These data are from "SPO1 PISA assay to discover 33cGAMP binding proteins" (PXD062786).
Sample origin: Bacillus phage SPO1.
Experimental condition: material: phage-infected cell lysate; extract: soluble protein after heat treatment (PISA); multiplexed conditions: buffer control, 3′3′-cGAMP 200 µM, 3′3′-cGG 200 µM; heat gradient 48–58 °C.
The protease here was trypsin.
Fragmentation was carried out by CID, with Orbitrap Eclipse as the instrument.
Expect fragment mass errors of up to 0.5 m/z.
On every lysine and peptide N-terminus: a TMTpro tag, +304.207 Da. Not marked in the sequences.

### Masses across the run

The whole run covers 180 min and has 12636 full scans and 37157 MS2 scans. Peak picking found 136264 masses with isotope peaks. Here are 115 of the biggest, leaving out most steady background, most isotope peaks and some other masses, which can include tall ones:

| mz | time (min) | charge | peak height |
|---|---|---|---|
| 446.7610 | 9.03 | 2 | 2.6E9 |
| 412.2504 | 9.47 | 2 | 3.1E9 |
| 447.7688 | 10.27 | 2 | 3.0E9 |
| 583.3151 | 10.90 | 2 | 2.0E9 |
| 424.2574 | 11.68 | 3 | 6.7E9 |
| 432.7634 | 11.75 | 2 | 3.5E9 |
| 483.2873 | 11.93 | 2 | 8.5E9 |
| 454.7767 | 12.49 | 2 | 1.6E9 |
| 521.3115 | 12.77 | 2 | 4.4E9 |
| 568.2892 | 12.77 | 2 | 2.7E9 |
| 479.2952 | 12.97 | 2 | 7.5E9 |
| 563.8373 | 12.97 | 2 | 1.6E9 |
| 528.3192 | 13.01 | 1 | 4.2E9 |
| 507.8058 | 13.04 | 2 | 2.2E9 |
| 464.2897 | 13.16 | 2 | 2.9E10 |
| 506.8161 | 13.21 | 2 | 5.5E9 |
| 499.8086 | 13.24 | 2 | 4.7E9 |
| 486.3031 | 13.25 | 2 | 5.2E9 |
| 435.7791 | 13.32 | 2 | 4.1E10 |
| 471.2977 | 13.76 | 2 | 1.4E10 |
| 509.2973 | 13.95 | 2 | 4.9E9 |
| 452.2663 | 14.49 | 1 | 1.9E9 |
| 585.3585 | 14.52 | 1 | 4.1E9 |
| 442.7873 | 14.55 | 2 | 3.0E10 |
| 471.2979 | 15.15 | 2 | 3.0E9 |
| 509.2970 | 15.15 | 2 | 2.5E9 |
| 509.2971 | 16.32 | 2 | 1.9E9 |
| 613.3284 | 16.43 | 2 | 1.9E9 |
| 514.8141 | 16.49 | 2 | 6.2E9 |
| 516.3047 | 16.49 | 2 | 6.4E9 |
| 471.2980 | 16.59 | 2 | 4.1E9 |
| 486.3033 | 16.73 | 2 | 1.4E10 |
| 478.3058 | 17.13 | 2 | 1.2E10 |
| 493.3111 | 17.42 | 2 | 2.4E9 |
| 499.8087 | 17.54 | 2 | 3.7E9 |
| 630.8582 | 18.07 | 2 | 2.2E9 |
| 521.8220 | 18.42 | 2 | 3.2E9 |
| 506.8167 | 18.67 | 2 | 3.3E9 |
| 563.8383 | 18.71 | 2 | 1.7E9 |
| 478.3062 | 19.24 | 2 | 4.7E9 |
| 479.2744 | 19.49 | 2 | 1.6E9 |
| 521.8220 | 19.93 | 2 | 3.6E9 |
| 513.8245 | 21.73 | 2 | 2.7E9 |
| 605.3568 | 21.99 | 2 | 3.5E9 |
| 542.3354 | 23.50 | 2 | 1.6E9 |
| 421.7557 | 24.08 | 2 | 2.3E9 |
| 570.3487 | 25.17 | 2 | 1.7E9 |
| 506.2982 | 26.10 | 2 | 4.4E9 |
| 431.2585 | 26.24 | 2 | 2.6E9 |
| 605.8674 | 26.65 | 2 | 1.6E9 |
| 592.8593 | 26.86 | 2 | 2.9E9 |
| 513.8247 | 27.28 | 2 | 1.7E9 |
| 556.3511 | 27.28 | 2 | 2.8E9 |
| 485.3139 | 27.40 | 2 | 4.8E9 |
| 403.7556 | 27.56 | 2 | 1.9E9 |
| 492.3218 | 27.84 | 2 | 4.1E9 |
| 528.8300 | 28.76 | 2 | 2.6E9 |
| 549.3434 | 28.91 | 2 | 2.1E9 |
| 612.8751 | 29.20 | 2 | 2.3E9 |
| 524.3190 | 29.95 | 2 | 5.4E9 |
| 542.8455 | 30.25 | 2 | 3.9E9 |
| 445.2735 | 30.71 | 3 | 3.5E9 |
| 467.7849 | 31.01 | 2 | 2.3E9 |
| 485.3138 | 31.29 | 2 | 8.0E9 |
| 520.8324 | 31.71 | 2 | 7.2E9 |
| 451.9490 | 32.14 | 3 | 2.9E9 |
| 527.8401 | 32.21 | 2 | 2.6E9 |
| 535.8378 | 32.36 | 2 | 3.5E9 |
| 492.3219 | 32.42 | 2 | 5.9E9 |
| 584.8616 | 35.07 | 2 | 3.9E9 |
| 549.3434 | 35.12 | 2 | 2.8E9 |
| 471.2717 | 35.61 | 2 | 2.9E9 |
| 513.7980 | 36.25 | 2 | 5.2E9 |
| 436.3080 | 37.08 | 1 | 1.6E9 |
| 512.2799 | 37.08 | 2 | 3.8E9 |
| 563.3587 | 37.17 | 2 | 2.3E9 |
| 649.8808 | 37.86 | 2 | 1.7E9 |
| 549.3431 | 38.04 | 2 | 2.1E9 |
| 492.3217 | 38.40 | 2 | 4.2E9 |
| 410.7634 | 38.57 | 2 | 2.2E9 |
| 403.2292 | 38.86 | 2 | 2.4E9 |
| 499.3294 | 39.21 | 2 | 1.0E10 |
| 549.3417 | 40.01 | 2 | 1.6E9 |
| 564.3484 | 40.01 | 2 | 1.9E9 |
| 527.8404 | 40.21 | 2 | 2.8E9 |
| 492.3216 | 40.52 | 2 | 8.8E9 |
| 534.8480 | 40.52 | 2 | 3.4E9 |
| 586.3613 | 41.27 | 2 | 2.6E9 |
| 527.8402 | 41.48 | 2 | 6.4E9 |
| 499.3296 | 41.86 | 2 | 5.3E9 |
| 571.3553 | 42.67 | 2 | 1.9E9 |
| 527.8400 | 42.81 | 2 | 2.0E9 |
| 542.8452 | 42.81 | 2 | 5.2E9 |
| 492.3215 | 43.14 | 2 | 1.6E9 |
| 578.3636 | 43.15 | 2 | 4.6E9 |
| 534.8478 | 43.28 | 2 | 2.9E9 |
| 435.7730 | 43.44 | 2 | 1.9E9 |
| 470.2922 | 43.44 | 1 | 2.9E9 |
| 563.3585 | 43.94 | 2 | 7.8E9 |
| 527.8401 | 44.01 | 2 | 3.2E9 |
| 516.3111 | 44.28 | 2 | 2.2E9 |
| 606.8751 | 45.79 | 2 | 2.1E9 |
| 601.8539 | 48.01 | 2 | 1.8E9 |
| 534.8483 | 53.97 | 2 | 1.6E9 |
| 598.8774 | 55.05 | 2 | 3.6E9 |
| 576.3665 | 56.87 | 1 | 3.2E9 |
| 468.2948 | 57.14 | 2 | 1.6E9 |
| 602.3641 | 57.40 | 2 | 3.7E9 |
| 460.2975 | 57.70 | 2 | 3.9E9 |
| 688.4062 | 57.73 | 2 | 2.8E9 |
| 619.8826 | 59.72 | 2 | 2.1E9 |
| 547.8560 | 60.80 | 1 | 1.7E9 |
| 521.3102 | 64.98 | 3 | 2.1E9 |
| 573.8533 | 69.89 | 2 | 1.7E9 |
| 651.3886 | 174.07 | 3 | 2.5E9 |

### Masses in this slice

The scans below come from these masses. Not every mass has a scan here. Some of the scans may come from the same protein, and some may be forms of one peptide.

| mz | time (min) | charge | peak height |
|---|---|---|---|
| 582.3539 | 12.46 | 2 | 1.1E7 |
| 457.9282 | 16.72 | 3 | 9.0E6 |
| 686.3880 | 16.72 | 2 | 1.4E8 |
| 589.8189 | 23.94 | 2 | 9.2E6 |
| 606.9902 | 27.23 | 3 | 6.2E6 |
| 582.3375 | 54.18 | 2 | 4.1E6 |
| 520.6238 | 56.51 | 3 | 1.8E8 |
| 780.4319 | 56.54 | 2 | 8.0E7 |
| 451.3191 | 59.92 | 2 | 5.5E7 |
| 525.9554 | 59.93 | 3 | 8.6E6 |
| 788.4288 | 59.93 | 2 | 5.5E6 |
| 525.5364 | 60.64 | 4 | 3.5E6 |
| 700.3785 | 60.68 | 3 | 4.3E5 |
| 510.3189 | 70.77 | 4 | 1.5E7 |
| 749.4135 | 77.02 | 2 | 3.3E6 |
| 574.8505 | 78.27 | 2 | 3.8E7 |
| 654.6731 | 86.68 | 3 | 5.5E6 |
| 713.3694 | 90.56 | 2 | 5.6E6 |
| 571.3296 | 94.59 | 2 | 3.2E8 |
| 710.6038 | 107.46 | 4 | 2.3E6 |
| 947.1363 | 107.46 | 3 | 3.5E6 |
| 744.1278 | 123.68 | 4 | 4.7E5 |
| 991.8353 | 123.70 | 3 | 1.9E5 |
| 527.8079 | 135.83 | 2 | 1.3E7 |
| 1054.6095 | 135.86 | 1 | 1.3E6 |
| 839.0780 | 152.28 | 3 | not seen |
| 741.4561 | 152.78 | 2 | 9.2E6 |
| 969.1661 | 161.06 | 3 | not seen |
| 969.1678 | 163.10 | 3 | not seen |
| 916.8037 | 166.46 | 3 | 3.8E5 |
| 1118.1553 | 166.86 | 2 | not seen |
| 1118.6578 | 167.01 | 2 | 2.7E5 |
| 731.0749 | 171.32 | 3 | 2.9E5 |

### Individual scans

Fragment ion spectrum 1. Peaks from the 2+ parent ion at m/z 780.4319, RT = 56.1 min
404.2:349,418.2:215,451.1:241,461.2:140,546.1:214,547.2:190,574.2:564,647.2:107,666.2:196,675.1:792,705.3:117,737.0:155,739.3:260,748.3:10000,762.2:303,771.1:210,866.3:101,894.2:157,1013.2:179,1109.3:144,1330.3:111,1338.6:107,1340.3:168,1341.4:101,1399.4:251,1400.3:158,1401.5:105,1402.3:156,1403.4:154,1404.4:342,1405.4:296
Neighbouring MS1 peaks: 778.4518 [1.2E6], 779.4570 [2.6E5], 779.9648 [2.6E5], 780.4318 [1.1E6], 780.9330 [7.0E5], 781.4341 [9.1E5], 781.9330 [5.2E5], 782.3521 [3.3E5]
Peak identities: b1 418.2 | y1 451.1 | precursor-H2O^2 771.1 | b5 894.2
Candidate: LEM[+15.9949]EASQK
Confidence in the match: high, 90%
Other candidates: -

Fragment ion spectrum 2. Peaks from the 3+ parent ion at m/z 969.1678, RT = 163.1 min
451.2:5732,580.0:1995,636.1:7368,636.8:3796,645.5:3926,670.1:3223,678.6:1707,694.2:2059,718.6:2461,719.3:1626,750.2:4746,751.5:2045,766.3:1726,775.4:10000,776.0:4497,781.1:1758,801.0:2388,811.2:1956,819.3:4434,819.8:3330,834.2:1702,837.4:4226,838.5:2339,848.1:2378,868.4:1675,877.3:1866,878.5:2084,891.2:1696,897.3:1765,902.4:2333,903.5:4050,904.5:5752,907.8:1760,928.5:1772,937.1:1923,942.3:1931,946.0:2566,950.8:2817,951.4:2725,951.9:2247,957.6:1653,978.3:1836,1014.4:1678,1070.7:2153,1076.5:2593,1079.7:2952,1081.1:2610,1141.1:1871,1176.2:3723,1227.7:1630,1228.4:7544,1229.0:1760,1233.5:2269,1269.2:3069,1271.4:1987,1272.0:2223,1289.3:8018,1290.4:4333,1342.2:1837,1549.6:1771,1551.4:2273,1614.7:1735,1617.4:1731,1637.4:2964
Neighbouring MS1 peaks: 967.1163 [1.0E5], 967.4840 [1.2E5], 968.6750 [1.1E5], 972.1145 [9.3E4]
Peak identities: y1 451.2 | y10^2 678.6 | b10^2 718.6 | y4 750.2 | b11-H2O^2 766.3 | b11^2 775.4 | y5 837.4 | y5 13C 838.5 | y7 1081.1 | b8 1176.2 | b20^2 1228.4 | y9 1269.2 | b9-H2O 1271.4 | b9 1289.3 | b9 13C 1290.4 | b11 1549.6
Candidate: IDIEQDGTIFISSTDESGNQK
Confidence in the match: very high, 99%
Other candidates: -

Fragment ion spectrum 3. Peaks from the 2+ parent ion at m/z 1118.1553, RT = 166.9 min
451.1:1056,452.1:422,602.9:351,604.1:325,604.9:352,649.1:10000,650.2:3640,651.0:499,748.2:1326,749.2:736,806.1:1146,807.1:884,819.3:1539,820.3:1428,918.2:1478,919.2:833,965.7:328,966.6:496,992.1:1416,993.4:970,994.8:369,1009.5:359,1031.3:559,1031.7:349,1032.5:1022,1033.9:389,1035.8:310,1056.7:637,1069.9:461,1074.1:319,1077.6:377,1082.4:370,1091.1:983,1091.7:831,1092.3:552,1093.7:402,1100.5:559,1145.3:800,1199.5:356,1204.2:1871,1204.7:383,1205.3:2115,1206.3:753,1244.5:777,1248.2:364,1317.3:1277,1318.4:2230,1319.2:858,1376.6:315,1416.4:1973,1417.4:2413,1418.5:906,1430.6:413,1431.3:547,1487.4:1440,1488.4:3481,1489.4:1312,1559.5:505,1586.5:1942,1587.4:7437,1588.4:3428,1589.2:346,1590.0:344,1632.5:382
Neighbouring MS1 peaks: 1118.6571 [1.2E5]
Peak identities: y1 451.1 | y1 13C 452.1 | y3 649.1 | y3 13C 650.2 | y4 748.2 | y4 13C 749.2 | b5 806.1 | y5 819.3 | y6 918.2 | y6 13C 919.2 | b7 992.1 | y7 1031.3 | b8 1091.1 | b9 1204.2 | b10 1317.3 | b11 1416.4 | b12 1487.4 | b13 1586.5
Candidate: EAVSDADVIIVAVPTK
Confidence in the match: very high, 99%
Other candidates: -

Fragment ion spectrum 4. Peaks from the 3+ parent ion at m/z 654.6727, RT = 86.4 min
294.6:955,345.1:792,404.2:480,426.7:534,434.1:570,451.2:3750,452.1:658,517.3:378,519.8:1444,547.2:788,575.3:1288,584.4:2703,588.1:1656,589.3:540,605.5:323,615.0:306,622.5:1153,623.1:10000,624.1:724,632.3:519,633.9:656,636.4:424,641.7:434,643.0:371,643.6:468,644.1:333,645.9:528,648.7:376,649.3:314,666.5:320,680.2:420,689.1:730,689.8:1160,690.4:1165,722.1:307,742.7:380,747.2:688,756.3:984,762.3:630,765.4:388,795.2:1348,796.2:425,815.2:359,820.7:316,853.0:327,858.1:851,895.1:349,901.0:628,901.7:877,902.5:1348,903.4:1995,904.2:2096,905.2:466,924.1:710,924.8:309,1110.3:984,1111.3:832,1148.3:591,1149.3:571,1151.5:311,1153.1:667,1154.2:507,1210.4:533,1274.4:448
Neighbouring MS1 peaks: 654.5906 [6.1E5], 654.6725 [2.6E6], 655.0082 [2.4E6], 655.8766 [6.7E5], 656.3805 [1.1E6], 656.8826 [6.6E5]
Peak identities: y2^2 294.6 | b1 404.2 | y1-NH3 434.1 | y1 451.2 | y1 13C 452.1 | y6^2 519.8 | y7-H2O^2 575.3 | y7^2 584.4 | y2 588.1 | y2 13C 589.3 | y8^2 641.7 | b3 680.2 | y3 689.1 | b10^2 756.3 | b4 795.2 | b4 13C 796.2 | b5 924.1 | b7 1110.3 | b7 13C 1111.3
Candidate: VFEDEGEYTHK
Confidence in the match: very high, 99%
Other candidates: -

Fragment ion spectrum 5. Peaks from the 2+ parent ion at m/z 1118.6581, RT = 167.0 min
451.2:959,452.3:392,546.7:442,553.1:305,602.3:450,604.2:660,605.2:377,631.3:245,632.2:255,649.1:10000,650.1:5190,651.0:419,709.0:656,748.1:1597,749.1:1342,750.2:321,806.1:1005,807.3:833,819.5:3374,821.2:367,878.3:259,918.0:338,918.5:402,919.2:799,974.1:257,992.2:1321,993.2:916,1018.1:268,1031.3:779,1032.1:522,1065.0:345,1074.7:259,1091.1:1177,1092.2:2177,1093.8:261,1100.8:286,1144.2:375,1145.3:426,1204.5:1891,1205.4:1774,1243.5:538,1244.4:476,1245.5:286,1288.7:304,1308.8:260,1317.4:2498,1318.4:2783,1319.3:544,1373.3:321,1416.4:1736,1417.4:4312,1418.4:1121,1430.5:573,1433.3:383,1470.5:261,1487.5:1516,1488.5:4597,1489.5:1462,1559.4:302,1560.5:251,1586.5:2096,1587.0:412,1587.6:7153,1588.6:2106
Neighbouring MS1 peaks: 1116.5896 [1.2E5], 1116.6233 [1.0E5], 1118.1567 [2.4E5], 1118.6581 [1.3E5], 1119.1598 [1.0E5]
Peak identities: y1 451.2 | y1 13C 452.3 | b3 604.2 | y3-H2O 631.3 | y3-NH3 632.2 | y3 649.1 | y3 13C 650.1 | y4 748.1 | b5 806.1 | y5 819.5 | b7-H2O 974.1 | b7 992.2 | b7 13C 993.2 | y7 1031.3 | b9 1204.5 | b9 13C 1205.4 | y9 1243.5 | y9 13C 1244.4 | b10 1317.4 | b11 1416.4 | b12 1487.5 | b13 1586.5
Candidate: EAVSDADVIIVAVPTK as its M+1 isotope
Confidence in the match: very high, 99%
Other candidates: -

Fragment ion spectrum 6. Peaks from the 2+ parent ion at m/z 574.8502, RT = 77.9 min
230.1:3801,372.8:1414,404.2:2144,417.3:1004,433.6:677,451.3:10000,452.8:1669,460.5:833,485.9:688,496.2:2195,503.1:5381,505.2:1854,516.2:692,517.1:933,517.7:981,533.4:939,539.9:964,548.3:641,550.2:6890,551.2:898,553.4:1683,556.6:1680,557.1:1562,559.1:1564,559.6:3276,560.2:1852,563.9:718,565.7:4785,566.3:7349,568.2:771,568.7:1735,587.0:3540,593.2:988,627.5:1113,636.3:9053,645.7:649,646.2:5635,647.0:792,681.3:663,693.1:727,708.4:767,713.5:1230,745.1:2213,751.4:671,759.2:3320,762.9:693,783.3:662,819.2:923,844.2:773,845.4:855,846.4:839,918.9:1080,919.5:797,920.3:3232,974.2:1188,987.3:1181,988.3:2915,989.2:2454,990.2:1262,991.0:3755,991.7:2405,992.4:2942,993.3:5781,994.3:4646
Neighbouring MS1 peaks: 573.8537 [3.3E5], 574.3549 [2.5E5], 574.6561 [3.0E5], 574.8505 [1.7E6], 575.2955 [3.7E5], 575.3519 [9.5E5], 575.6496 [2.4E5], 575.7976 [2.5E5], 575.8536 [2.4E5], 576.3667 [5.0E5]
Peak identities: b1 404.2 | y4 503.1 | b2 517.1 | precursor-H2O^2 565.7 | b3 646.2 | b3 13C 647.0 | y6 745.1 | b4 759.2
Candidate: VLEISQR
Confidence in the match: high, 90%
Other candidates: -

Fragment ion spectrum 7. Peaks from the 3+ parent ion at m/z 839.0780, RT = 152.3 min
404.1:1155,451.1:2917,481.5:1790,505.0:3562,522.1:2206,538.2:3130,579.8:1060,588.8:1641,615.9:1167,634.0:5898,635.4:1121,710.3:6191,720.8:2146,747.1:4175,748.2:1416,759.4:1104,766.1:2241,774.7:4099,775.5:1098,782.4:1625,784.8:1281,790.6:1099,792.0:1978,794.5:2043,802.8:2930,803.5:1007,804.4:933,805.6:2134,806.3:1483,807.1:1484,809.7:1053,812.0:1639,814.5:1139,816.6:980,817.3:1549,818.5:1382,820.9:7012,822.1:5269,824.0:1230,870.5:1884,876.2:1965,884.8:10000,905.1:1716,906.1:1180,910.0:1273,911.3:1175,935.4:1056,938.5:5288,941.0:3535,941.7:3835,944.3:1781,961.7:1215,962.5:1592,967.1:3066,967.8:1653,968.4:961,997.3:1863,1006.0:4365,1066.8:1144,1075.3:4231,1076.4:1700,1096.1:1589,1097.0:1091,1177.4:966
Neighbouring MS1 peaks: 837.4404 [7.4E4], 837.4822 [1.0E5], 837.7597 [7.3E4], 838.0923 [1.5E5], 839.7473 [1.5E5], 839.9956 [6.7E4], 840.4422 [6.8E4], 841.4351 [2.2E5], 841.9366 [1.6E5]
Peak identities: y4 505.0 | y5 634.0 | b10^2 710.3 | y12^2 720.8 | y6 747.1 | y6 13C 748.2 | b11^2 774.7 | y14^2 805.6 | b13^2 884.8 | b14^2 941.7 | b6-H2O 944.3 | y8 967.1 | b15^2 1006.0 | b7 1075.3 | b7 13C 1076.4
Candidate: PFENLGITNEEGYIETNDR
Confidence in the match: very high, 99%
Other candidates: -

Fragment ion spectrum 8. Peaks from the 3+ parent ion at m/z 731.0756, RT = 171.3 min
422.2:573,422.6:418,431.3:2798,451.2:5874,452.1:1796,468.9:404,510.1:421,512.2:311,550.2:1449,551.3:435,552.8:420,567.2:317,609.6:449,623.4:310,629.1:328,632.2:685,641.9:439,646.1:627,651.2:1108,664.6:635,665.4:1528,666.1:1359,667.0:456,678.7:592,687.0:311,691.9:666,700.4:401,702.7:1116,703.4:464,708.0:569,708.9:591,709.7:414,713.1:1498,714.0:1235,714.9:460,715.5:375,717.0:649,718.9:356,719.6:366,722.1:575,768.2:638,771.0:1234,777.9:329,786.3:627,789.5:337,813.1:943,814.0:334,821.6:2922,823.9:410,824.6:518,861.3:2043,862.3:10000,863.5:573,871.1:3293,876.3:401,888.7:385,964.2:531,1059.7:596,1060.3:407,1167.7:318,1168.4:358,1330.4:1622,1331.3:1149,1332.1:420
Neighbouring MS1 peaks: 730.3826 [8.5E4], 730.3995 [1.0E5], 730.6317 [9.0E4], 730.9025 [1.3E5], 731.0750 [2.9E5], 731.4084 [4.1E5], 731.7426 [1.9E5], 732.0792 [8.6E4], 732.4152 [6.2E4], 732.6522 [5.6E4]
Peak identities: y5^2 431.3 | y1 451.2 | y1 13C 452.1 | y2 550.2 | y2 13C 551.3 | y3 651.2 | b9^2 665.4 | b11^2 771.0 | b12^2 821.6 | y5 861.3 | b13-H2O^2 or b13-NH3^2 862.3 | b13^2 871.1 | b9 1330.4 | b9 13C 1331.3
Candidate: IDGYALDDYPLTVK
Confidence in the match: high, 90%
Other candidates: -

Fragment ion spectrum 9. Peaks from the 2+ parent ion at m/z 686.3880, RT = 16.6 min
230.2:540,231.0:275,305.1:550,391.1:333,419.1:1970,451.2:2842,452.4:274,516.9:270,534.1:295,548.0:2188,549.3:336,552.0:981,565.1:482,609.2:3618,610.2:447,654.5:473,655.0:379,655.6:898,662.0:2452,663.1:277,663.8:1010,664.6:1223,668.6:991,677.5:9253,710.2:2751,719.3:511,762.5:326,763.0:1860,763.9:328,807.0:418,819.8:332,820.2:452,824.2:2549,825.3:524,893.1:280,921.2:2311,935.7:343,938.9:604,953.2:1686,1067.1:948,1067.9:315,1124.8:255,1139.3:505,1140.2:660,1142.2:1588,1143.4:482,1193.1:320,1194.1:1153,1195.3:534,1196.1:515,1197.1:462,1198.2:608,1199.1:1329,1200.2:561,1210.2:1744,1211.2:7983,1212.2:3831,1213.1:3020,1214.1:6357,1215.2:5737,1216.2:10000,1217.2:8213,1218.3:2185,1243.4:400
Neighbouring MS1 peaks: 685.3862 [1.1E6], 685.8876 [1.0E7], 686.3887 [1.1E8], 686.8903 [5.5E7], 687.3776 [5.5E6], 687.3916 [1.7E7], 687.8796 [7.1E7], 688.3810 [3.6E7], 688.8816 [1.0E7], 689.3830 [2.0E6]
Peak identities: a1 391.1 | b1 419.1 | y1 451.2 | y1 13C 452.4 | y2-H2O 534.1 | b2 548.0 | y2 552.0 | y3 609.2 | y3 13C 610.2 | b3 662.0 | b3 13C 663.1 | precursor-H2O^2 677.5 | y4 710.2 | b4 763.0 | b4 13C 763.9 | b5 820.2 | y5 824.2 | y5 13C 825.3 | a6 893.1 | b6 921.2 | y6 953.2
Candidate: NENTGTK
Confidence in the match: very high, 99%
Other candidates: -

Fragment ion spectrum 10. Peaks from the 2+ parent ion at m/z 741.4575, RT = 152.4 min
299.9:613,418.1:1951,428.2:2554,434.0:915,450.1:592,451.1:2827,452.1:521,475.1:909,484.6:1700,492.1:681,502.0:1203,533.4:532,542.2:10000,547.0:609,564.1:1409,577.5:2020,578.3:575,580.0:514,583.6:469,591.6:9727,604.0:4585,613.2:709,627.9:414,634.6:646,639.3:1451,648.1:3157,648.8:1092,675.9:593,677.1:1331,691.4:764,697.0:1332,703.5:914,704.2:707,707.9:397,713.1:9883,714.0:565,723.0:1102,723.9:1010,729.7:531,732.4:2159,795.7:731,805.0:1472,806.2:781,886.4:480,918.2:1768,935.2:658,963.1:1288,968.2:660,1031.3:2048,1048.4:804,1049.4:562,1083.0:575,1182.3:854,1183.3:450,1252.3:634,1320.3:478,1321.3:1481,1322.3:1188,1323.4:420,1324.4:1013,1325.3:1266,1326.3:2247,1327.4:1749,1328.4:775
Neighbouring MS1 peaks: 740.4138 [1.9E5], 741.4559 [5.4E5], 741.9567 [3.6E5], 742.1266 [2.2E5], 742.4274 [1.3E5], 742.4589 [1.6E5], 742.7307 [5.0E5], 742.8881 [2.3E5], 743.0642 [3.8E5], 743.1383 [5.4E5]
Peak identities: b1 434.0 | y1 451.1 | y1 13C 452.1 | y2 564.1 | a3 648.1 | b3 675.9 | y3 677.1 | precursor-H2O^2 732.4 | b4 805.0 | b5 918.2 | y5 935.2 | b6 1031.3 | y6 1048.4 | y6 13C 1049.4
Candidate: ELEELLK
Confidence in the match: moderate, 70%
Other candidates: EIEELIK (very low, 25%)
Mass alone cannot separate the I and L versions.

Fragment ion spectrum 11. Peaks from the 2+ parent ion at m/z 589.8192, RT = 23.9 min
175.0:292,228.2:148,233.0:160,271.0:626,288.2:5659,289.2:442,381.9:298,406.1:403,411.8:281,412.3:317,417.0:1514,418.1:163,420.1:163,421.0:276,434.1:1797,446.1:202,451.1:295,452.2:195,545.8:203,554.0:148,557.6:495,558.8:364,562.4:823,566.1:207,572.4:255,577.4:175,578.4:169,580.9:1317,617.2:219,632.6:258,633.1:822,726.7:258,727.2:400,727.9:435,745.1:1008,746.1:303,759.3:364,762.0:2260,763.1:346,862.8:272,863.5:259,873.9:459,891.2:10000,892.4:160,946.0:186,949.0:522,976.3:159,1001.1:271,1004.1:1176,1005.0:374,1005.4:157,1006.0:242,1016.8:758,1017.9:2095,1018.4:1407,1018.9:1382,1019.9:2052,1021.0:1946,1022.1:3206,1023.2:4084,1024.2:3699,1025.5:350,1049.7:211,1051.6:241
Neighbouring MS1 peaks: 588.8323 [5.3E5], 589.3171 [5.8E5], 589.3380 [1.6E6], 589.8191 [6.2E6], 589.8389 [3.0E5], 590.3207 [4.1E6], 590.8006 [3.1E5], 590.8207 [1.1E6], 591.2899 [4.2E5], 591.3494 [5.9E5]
Peak identities: y1 175.0 | y2-NH3 271.0 | y2 288.2 | a1 406.1 | y3 417.0 | y3 13C 418.1 | b1 434.1 | precursor-H2O^2 580.9 | y5 617.2 | b3 633.1 | y6-H2O 727.2 | y6 745.1 | y6 13C 746.1 | b4 762.0 | b4 13C 763.1 | b5 891.2 | b6 1004.1 | b6 13C 1005.0
Candidate: EQAEELR
Confidence in the match: very high, 98%
Other candidates: -

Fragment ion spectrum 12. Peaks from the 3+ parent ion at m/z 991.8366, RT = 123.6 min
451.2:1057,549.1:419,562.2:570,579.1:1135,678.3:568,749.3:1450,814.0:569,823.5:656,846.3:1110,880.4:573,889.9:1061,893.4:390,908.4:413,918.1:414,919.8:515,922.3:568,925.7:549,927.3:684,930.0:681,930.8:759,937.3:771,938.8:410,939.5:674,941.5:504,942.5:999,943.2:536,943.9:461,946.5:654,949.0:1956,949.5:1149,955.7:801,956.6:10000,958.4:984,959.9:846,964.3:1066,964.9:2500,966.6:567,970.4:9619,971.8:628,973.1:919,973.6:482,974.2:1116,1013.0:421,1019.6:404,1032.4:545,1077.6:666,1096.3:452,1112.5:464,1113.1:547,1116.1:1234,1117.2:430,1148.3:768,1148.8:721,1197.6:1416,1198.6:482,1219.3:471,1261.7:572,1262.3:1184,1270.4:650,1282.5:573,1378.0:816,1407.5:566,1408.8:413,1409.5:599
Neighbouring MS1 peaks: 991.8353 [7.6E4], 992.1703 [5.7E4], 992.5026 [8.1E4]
Peak identities: y1 451.2 | b2 549.1 | y2-NH3 562.2 | y2 579.1 | y3 678.3 | y4 749.3 | b11^2 846.3 | b12^2 889.9 | b5 937.3 | b13^2 939.5 | y6 949.5 | b14^2 1013.0 | b16^2 1113.1 | b19^2 1262.3
Candidate: EDIFQQM[+15.9949]DHNLSVM[+15.9949]EAAVQK
Confidence in the match: very high, 99%
Other candidates: -

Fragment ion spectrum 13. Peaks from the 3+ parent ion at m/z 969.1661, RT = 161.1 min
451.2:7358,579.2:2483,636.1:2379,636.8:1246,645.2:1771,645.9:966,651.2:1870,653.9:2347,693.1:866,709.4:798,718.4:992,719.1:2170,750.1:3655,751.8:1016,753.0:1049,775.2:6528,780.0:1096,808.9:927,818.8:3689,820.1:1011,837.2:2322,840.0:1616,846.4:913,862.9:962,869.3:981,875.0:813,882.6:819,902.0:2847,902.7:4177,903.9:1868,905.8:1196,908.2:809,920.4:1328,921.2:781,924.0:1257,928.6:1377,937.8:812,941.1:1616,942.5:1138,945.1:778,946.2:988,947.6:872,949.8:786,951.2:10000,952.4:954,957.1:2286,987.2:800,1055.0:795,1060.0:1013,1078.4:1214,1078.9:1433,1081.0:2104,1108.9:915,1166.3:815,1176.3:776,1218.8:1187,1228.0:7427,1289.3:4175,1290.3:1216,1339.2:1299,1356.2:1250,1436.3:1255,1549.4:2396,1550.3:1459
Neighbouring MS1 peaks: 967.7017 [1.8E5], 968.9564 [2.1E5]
The same precursor as scan 2, but 2 min earlier. The peaks in common include that scan's b8, b9, b20^2, y1, y4 and y5.
Peak identities: y1 451.2 | y2 579.2 | y3 693.1 | b10^2 719.1 | y4 750.1 | b4 or b11^2 775.2 | y12^2 808.9 | b12^2 818.8 | y5 837.2 | b17^2 1078.4 | b8 1176.3 | b20^2 1228.0 | b9 1289.3 | b9 13C 1290.3
Candidate: IDIEQDGTIFISSTDESGNQK
Confidence in the match: very high, 99%
Other candidates: -

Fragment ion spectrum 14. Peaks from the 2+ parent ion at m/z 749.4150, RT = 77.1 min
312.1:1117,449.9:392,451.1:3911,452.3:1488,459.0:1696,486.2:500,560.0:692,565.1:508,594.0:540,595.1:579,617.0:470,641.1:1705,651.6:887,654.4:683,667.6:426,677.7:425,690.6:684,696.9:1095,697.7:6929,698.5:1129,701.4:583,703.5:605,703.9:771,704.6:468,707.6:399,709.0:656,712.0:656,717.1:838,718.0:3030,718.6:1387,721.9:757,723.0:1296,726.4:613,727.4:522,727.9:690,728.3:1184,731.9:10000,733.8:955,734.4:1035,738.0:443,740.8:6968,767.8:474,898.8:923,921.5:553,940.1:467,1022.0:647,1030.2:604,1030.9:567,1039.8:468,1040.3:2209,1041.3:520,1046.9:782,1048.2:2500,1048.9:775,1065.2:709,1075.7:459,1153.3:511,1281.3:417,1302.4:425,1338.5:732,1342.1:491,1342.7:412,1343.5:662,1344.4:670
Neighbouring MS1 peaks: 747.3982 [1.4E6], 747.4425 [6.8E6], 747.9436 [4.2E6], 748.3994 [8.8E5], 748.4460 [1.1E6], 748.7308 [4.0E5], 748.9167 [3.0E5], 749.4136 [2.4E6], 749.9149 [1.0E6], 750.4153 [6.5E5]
Peak identities: none made
Candidate: unknown

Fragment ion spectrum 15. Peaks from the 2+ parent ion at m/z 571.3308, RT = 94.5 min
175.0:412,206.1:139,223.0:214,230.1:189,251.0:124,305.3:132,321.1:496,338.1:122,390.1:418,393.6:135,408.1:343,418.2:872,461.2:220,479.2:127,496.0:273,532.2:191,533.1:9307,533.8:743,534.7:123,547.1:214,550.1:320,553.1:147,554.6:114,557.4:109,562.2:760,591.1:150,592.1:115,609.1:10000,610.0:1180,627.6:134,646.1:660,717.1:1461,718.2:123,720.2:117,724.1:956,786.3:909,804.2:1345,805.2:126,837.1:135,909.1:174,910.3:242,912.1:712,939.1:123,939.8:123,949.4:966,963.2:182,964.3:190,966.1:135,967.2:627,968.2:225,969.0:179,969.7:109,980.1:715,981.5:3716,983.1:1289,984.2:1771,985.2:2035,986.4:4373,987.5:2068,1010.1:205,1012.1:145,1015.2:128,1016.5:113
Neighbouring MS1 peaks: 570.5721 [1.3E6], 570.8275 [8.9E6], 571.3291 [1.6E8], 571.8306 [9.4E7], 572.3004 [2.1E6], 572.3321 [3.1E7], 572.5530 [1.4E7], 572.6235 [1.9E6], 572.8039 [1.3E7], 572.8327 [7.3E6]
Peak identities: y1 175.0 | y2-NH3 321.1 | a1 390.1 | y3-NH3 408.1 | b1 418.2 | y4 496.0 | b2 533.1 | precursor-H2O^2 562.2 | y5 609.1 | y5 13C 610.0 | b3 646.1 | b4 717.1 | b4 13C 718.2 | y6 724.1 | b5-H2O 786.3 | b5 804.2 | b5 13C 805.2 | b6-H2O 949.4 | b6 967.2 | b6 13C 968.2
Candidate: LDLASYR
Confidence in the match: very high, 99%
Other candidates: -

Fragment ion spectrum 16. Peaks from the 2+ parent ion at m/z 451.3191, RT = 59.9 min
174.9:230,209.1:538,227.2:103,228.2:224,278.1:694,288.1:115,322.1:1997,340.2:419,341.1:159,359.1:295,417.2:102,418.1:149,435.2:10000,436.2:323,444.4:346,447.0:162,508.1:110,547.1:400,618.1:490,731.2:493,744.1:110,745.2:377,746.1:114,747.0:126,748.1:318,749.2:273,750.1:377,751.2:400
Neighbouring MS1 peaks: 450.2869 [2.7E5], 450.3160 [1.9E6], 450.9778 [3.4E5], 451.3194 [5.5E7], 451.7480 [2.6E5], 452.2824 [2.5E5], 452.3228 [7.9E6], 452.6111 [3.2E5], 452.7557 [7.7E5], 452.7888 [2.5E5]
Peak identities: none made
Candidate: none found

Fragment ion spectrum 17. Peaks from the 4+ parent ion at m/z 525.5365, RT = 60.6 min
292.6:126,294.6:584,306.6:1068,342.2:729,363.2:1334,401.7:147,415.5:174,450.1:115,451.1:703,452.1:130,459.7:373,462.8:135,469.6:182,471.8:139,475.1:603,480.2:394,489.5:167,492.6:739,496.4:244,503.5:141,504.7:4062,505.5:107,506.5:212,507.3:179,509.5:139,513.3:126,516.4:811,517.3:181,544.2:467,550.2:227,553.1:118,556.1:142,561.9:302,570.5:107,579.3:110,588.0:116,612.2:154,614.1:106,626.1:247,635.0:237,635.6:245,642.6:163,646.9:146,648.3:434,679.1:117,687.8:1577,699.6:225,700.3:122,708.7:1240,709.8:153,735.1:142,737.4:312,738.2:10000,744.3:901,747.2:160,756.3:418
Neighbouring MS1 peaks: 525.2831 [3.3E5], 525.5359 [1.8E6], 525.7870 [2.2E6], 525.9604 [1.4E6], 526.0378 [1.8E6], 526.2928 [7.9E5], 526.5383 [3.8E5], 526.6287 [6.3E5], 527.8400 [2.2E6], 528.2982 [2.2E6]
Peak identities: b3^2 306.6 | b4^2 342.2 | y3^2 363.2 | b6^2 480.2 | b11^3 504.7 | y8^2 635.6 | b10^2 687.8 | y9^2 or y3-NH3 708.7 | y10^2 744.3 | b11^2 756.3
Candidate: VAHAFEQATDHHK
Confidence in the match: very high, 99%
Other candidates: -

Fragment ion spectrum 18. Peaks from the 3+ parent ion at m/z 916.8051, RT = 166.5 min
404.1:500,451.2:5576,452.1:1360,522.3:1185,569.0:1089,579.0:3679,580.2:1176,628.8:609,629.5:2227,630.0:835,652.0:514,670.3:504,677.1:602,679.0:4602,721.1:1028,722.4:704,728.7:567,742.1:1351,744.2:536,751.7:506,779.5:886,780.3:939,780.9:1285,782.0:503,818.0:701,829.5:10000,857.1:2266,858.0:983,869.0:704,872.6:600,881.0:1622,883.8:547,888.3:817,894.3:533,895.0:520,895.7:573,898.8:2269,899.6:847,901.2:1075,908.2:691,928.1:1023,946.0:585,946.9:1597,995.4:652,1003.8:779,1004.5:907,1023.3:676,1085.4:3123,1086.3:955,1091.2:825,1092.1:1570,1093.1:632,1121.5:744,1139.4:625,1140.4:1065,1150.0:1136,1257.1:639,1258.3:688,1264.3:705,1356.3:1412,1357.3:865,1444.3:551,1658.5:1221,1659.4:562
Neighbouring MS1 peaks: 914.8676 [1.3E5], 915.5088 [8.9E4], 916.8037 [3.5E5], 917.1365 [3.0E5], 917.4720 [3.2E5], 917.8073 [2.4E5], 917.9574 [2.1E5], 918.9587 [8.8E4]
Peak identities: b1 404.1 | y1 451.2 | y1 13C 452.1 | y2 579.0 | y2 13C 580.2 | b9^2 629.5 | b10^2 679.0 | y3 742.1 | b12^2 780.3 | b13^2 829.5 | y4 857.1 | y4 13C 858.0 | y13-H2O^2 908.2 | y5 928.1 | b16^2 1003.8 | b17^2 1085.4 | y6 1091.2 | b18-H2O^2 or b8-H2O 1140.4 | b10 1356.3 | b10 13C 1357.3
Candidate: VAGGYYDQVVSDVYADYQK
Confidence in the match: high, 90%
Other candidates: -

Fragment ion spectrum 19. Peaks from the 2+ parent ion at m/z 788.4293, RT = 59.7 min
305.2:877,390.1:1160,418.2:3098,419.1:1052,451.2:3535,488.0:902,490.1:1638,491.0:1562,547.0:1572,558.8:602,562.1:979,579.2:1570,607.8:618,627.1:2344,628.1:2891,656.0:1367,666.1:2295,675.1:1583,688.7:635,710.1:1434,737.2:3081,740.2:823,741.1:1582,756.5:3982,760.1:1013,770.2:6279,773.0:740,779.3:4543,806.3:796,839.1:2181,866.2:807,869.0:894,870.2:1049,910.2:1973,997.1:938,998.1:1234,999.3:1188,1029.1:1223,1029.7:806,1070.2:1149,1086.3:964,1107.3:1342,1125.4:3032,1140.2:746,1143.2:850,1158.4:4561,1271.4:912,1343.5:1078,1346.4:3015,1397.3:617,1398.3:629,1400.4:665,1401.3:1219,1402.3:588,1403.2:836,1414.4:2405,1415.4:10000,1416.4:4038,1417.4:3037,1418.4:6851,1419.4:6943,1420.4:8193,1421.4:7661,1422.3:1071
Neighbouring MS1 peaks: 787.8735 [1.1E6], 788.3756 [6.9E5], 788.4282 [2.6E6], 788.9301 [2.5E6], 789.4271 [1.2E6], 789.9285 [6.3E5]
Compared with scan 1, this peptide measures about 15.99 Da heavier. The peaks in common include that scan's b1 and y1. Moved by the same mass: scan 1's b5 to 910.2.
Peak identities: a1 390.1 | b1 418.2 | b1 13C 419.1 | y1 451.2 | b2 547.0 | y2-NH3 562.1 | y2 579.2 | y3 666.1 | b3 710.1 | y4 737.2 | precursor-H2O^2 779.3 | b4 839.1 | y5 866.2 | b5 910.2 | y6 1029.1 | b7-H2O 1107.3 | b7 1125.4 | y7-H2O 1140.2 | y7 1158.4
Candidate: LEM[+31.9898]EASQK
Confidence in the match: high, 90%
Other candidates: -

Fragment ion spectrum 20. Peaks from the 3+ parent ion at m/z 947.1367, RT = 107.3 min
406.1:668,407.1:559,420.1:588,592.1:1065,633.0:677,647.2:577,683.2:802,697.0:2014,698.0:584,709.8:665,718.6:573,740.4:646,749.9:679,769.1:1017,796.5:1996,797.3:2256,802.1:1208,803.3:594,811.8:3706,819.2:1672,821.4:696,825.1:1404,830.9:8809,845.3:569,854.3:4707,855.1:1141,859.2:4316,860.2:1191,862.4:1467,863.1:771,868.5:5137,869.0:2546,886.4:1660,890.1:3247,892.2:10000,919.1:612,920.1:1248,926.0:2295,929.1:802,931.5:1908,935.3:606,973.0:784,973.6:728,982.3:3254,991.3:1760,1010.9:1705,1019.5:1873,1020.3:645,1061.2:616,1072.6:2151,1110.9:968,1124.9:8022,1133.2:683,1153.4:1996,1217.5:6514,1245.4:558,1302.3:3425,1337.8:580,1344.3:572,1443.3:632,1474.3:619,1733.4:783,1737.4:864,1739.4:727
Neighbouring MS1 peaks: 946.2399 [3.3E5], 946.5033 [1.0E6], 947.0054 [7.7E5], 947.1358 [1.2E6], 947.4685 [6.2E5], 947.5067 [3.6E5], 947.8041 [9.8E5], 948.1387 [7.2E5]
Peak identities: b1 406.1 | y6 592.1 | b9^2 633.0 | b10^2 683.2 | b21^3 769.1 | b13^2 797.3 | b22^3 811.8 | b23^3 830.9 | b14^2 854.3 | y9 859.2 | y9 13C 860.2 | b24^3 868.5 | b15^2 890.1 | b25^3 892.2 | b16-H2O^2 931.5 | b17-H2O^2 982.3 | b17^2 991.3 | b18^2 1019.5 | b20^2 1124.9 | b21^2 1153.4 | y25^2 or b22^2 1217.5 | b24^2 1302.3
Candidate: TPGHPEFGHTAGVDATTGPLGQGIAM[+15.9949]
Confidence in the match: very high, 99%
Other candidates: -

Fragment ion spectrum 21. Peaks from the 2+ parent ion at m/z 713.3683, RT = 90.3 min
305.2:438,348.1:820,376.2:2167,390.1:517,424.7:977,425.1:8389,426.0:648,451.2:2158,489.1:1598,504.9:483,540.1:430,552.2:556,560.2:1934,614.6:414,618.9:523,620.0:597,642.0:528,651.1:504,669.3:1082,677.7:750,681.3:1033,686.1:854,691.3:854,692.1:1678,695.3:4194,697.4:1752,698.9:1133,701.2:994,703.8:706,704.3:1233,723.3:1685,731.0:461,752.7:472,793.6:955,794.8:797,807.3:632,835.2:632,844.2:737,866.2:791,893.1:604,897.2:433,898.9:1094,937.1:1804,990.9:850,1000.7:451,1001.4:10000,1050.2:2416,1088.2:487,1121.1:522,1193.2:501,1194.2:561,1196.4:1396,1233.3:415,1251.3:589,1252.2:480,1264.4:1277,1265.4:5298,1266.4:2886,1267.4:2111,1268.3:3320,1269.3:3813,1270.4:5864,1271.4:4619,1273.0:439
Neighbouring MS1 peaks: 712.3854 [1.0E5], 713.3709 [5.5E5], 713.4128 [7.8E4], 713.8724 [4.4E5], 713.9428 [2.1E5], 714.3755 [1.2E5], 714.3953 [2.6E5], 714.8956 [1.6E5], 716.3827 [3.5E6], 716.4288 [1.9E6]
Peak identities: a1 348.1 | b1 376.2 | y3 425.1 | y3 13C 426.0 | b2 489.1 | y4 540.1 | b3 560.2 | y5-NH3 686.1 | precursor-H2O^2 704.3 | b4 723.3 | y6 866.2 | y7 937.1 | b6 1001.4 | y8 1050.2 | b7 1088.2 | b8-H2O 1233.3 | b8 1251.3 | b8 13C 1252.2
Candidate: ALAYYDSYR
Confidence in the match: very high, 99%
Other candidates: -

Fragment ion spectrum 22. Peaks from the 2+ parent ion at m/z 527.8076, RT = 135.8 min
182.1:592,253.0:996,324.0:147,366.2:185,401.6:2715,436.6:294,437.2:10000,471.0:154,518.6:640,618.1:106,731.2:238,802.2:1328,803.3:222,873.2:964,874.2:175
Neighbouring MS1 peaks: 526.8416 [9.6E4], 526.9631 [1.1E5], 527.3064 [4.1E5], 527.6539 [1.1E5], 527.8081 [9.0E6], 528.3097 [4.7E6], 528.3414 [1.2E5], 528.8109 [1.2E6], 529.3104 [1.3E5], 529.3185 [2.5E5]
Peak identities: y1 182.1 | y2 253.0 | y3 324.0 | y4 437.2 | precursor-H2O^2 518.6 | b4 731.2 | b5 802.2 | b5 13C 803.3 | b6 873.2 | b6 13C 874.2
Candidate: VVDLAAY
Confidence in the match: very high, 98%
Other candidates: -

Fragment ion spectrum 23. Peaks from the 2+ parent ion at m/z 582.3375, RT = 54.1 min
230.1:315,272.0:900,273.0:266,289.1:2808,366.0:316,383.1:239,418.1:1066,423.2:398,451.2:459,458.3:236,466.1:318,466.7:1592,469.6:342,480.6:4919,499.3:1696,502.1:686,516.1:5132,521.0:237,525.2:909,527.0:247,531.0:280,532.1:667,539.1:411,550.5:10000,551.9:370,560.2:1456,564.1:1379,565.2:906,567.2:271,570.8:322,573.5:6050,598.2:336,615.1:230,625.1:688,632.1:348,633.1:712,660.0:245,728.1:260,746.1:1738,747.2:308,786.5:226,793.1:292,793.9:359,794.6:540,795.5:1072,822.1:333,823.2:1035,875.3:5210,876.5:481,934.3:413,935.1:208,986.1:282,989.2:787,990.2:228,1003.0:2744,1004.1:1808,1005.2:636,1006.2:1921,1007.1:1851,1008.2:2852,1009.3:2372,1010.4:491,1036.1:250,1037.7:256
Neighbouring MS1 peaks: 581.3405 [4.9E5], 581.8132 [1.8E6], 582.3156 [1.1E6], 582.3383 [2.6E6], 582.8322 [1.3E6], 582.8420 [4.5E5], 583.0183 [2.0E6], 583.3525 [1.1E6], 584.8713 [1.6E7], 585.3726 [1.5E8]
Peak identities: y2-NH3 272.0 | y2 289.1 | b1 or y3 418.1 | y4 531.0 | b2 532.1 | precursor-H2O^2 573.5 | y5 632.1 | b3 633.1 | y6 746.1 | y6 13C 747.2 | b5 875.3 | b6 989.2 | b6 13C 990.2
Candidate: LNTIENR
Confidence in the match: high, 95%
Other candidates: -

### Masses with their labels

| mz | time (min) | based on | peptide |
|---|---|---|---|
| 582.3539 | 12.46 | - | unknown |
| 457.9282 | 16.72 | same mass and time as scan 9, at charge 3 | NENTGTK |
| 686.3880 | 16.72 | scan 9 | NENTGTK |
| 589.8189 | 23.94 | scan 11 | EQAEELR |
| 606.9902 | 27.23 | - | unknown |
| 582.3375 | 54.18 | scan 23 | LNTIENR |
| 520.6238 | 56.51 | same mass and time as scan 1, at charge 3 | LEM[+15.9949]EASQK |
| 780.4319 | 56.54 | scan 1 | LEM[+15.9949]EASQK |
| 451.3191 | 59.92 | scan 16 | unknown |
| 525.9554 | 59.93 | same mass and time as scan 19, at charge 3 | LEM[+31.9898]EASQK |
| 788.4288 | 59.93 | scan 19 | LEM[+31.9898]EASQK |
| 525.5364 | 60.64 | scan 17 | VAHAFEQATDHHK |
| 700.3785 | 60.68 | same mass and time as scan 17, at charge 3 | VAHAFEQATDHHK |
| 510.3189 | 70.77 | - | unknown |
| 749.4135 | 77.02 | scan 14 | unknown |
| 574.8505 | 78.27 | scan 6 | VLEISQR |
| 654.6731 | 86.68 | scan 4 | VFEDEGEYTHK |
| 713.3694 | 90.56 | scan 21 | ALAYYDSYR |
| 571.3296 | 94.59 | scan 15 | LDLASYR |
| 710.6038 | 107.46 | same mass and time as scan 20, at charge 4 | TPGHPEFGHTAGVDATTGPLGQGIAM[+15.9949] |
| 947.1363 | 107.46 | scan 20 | TPGHPEFGHTAGVDATTGPLGQGIAM[+15.9949] |
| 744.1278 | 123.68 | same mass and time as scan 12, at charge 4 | EDIFQQM[+15.9949]DHNLSVM[+15.9949]EAAVQK |
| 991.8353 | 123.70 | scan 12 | EDIFQQM[+15.9949]DHNLSVM[+15.9949]EAAVQK |
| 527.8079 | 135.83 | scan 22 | VVDLAAY |
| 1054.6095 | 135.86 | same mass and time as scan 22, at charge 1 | VVDLAAY |
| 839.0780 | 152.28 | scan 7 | PFENLGITNEEGYIETNDR |
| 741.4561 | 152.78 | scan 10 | ELEELLK (I or L uncertain) |
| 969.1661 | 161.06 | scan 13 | IDIEQDGTIFISSTDESGNQK |
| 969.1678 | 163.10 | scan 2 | IDIEQDGTIFISSTDESGNQK |
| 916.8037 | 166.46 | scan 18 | VAGGYYDQVVSDVYADYQK |
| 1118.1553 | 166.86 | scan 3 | EAVSDADVIIVAVPTK |
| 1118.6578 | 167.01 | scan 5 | EAVSDADVIIVAVPTK as its M+1 isotope |
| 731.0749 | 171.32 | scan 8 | IDGYALDDYPLTVK |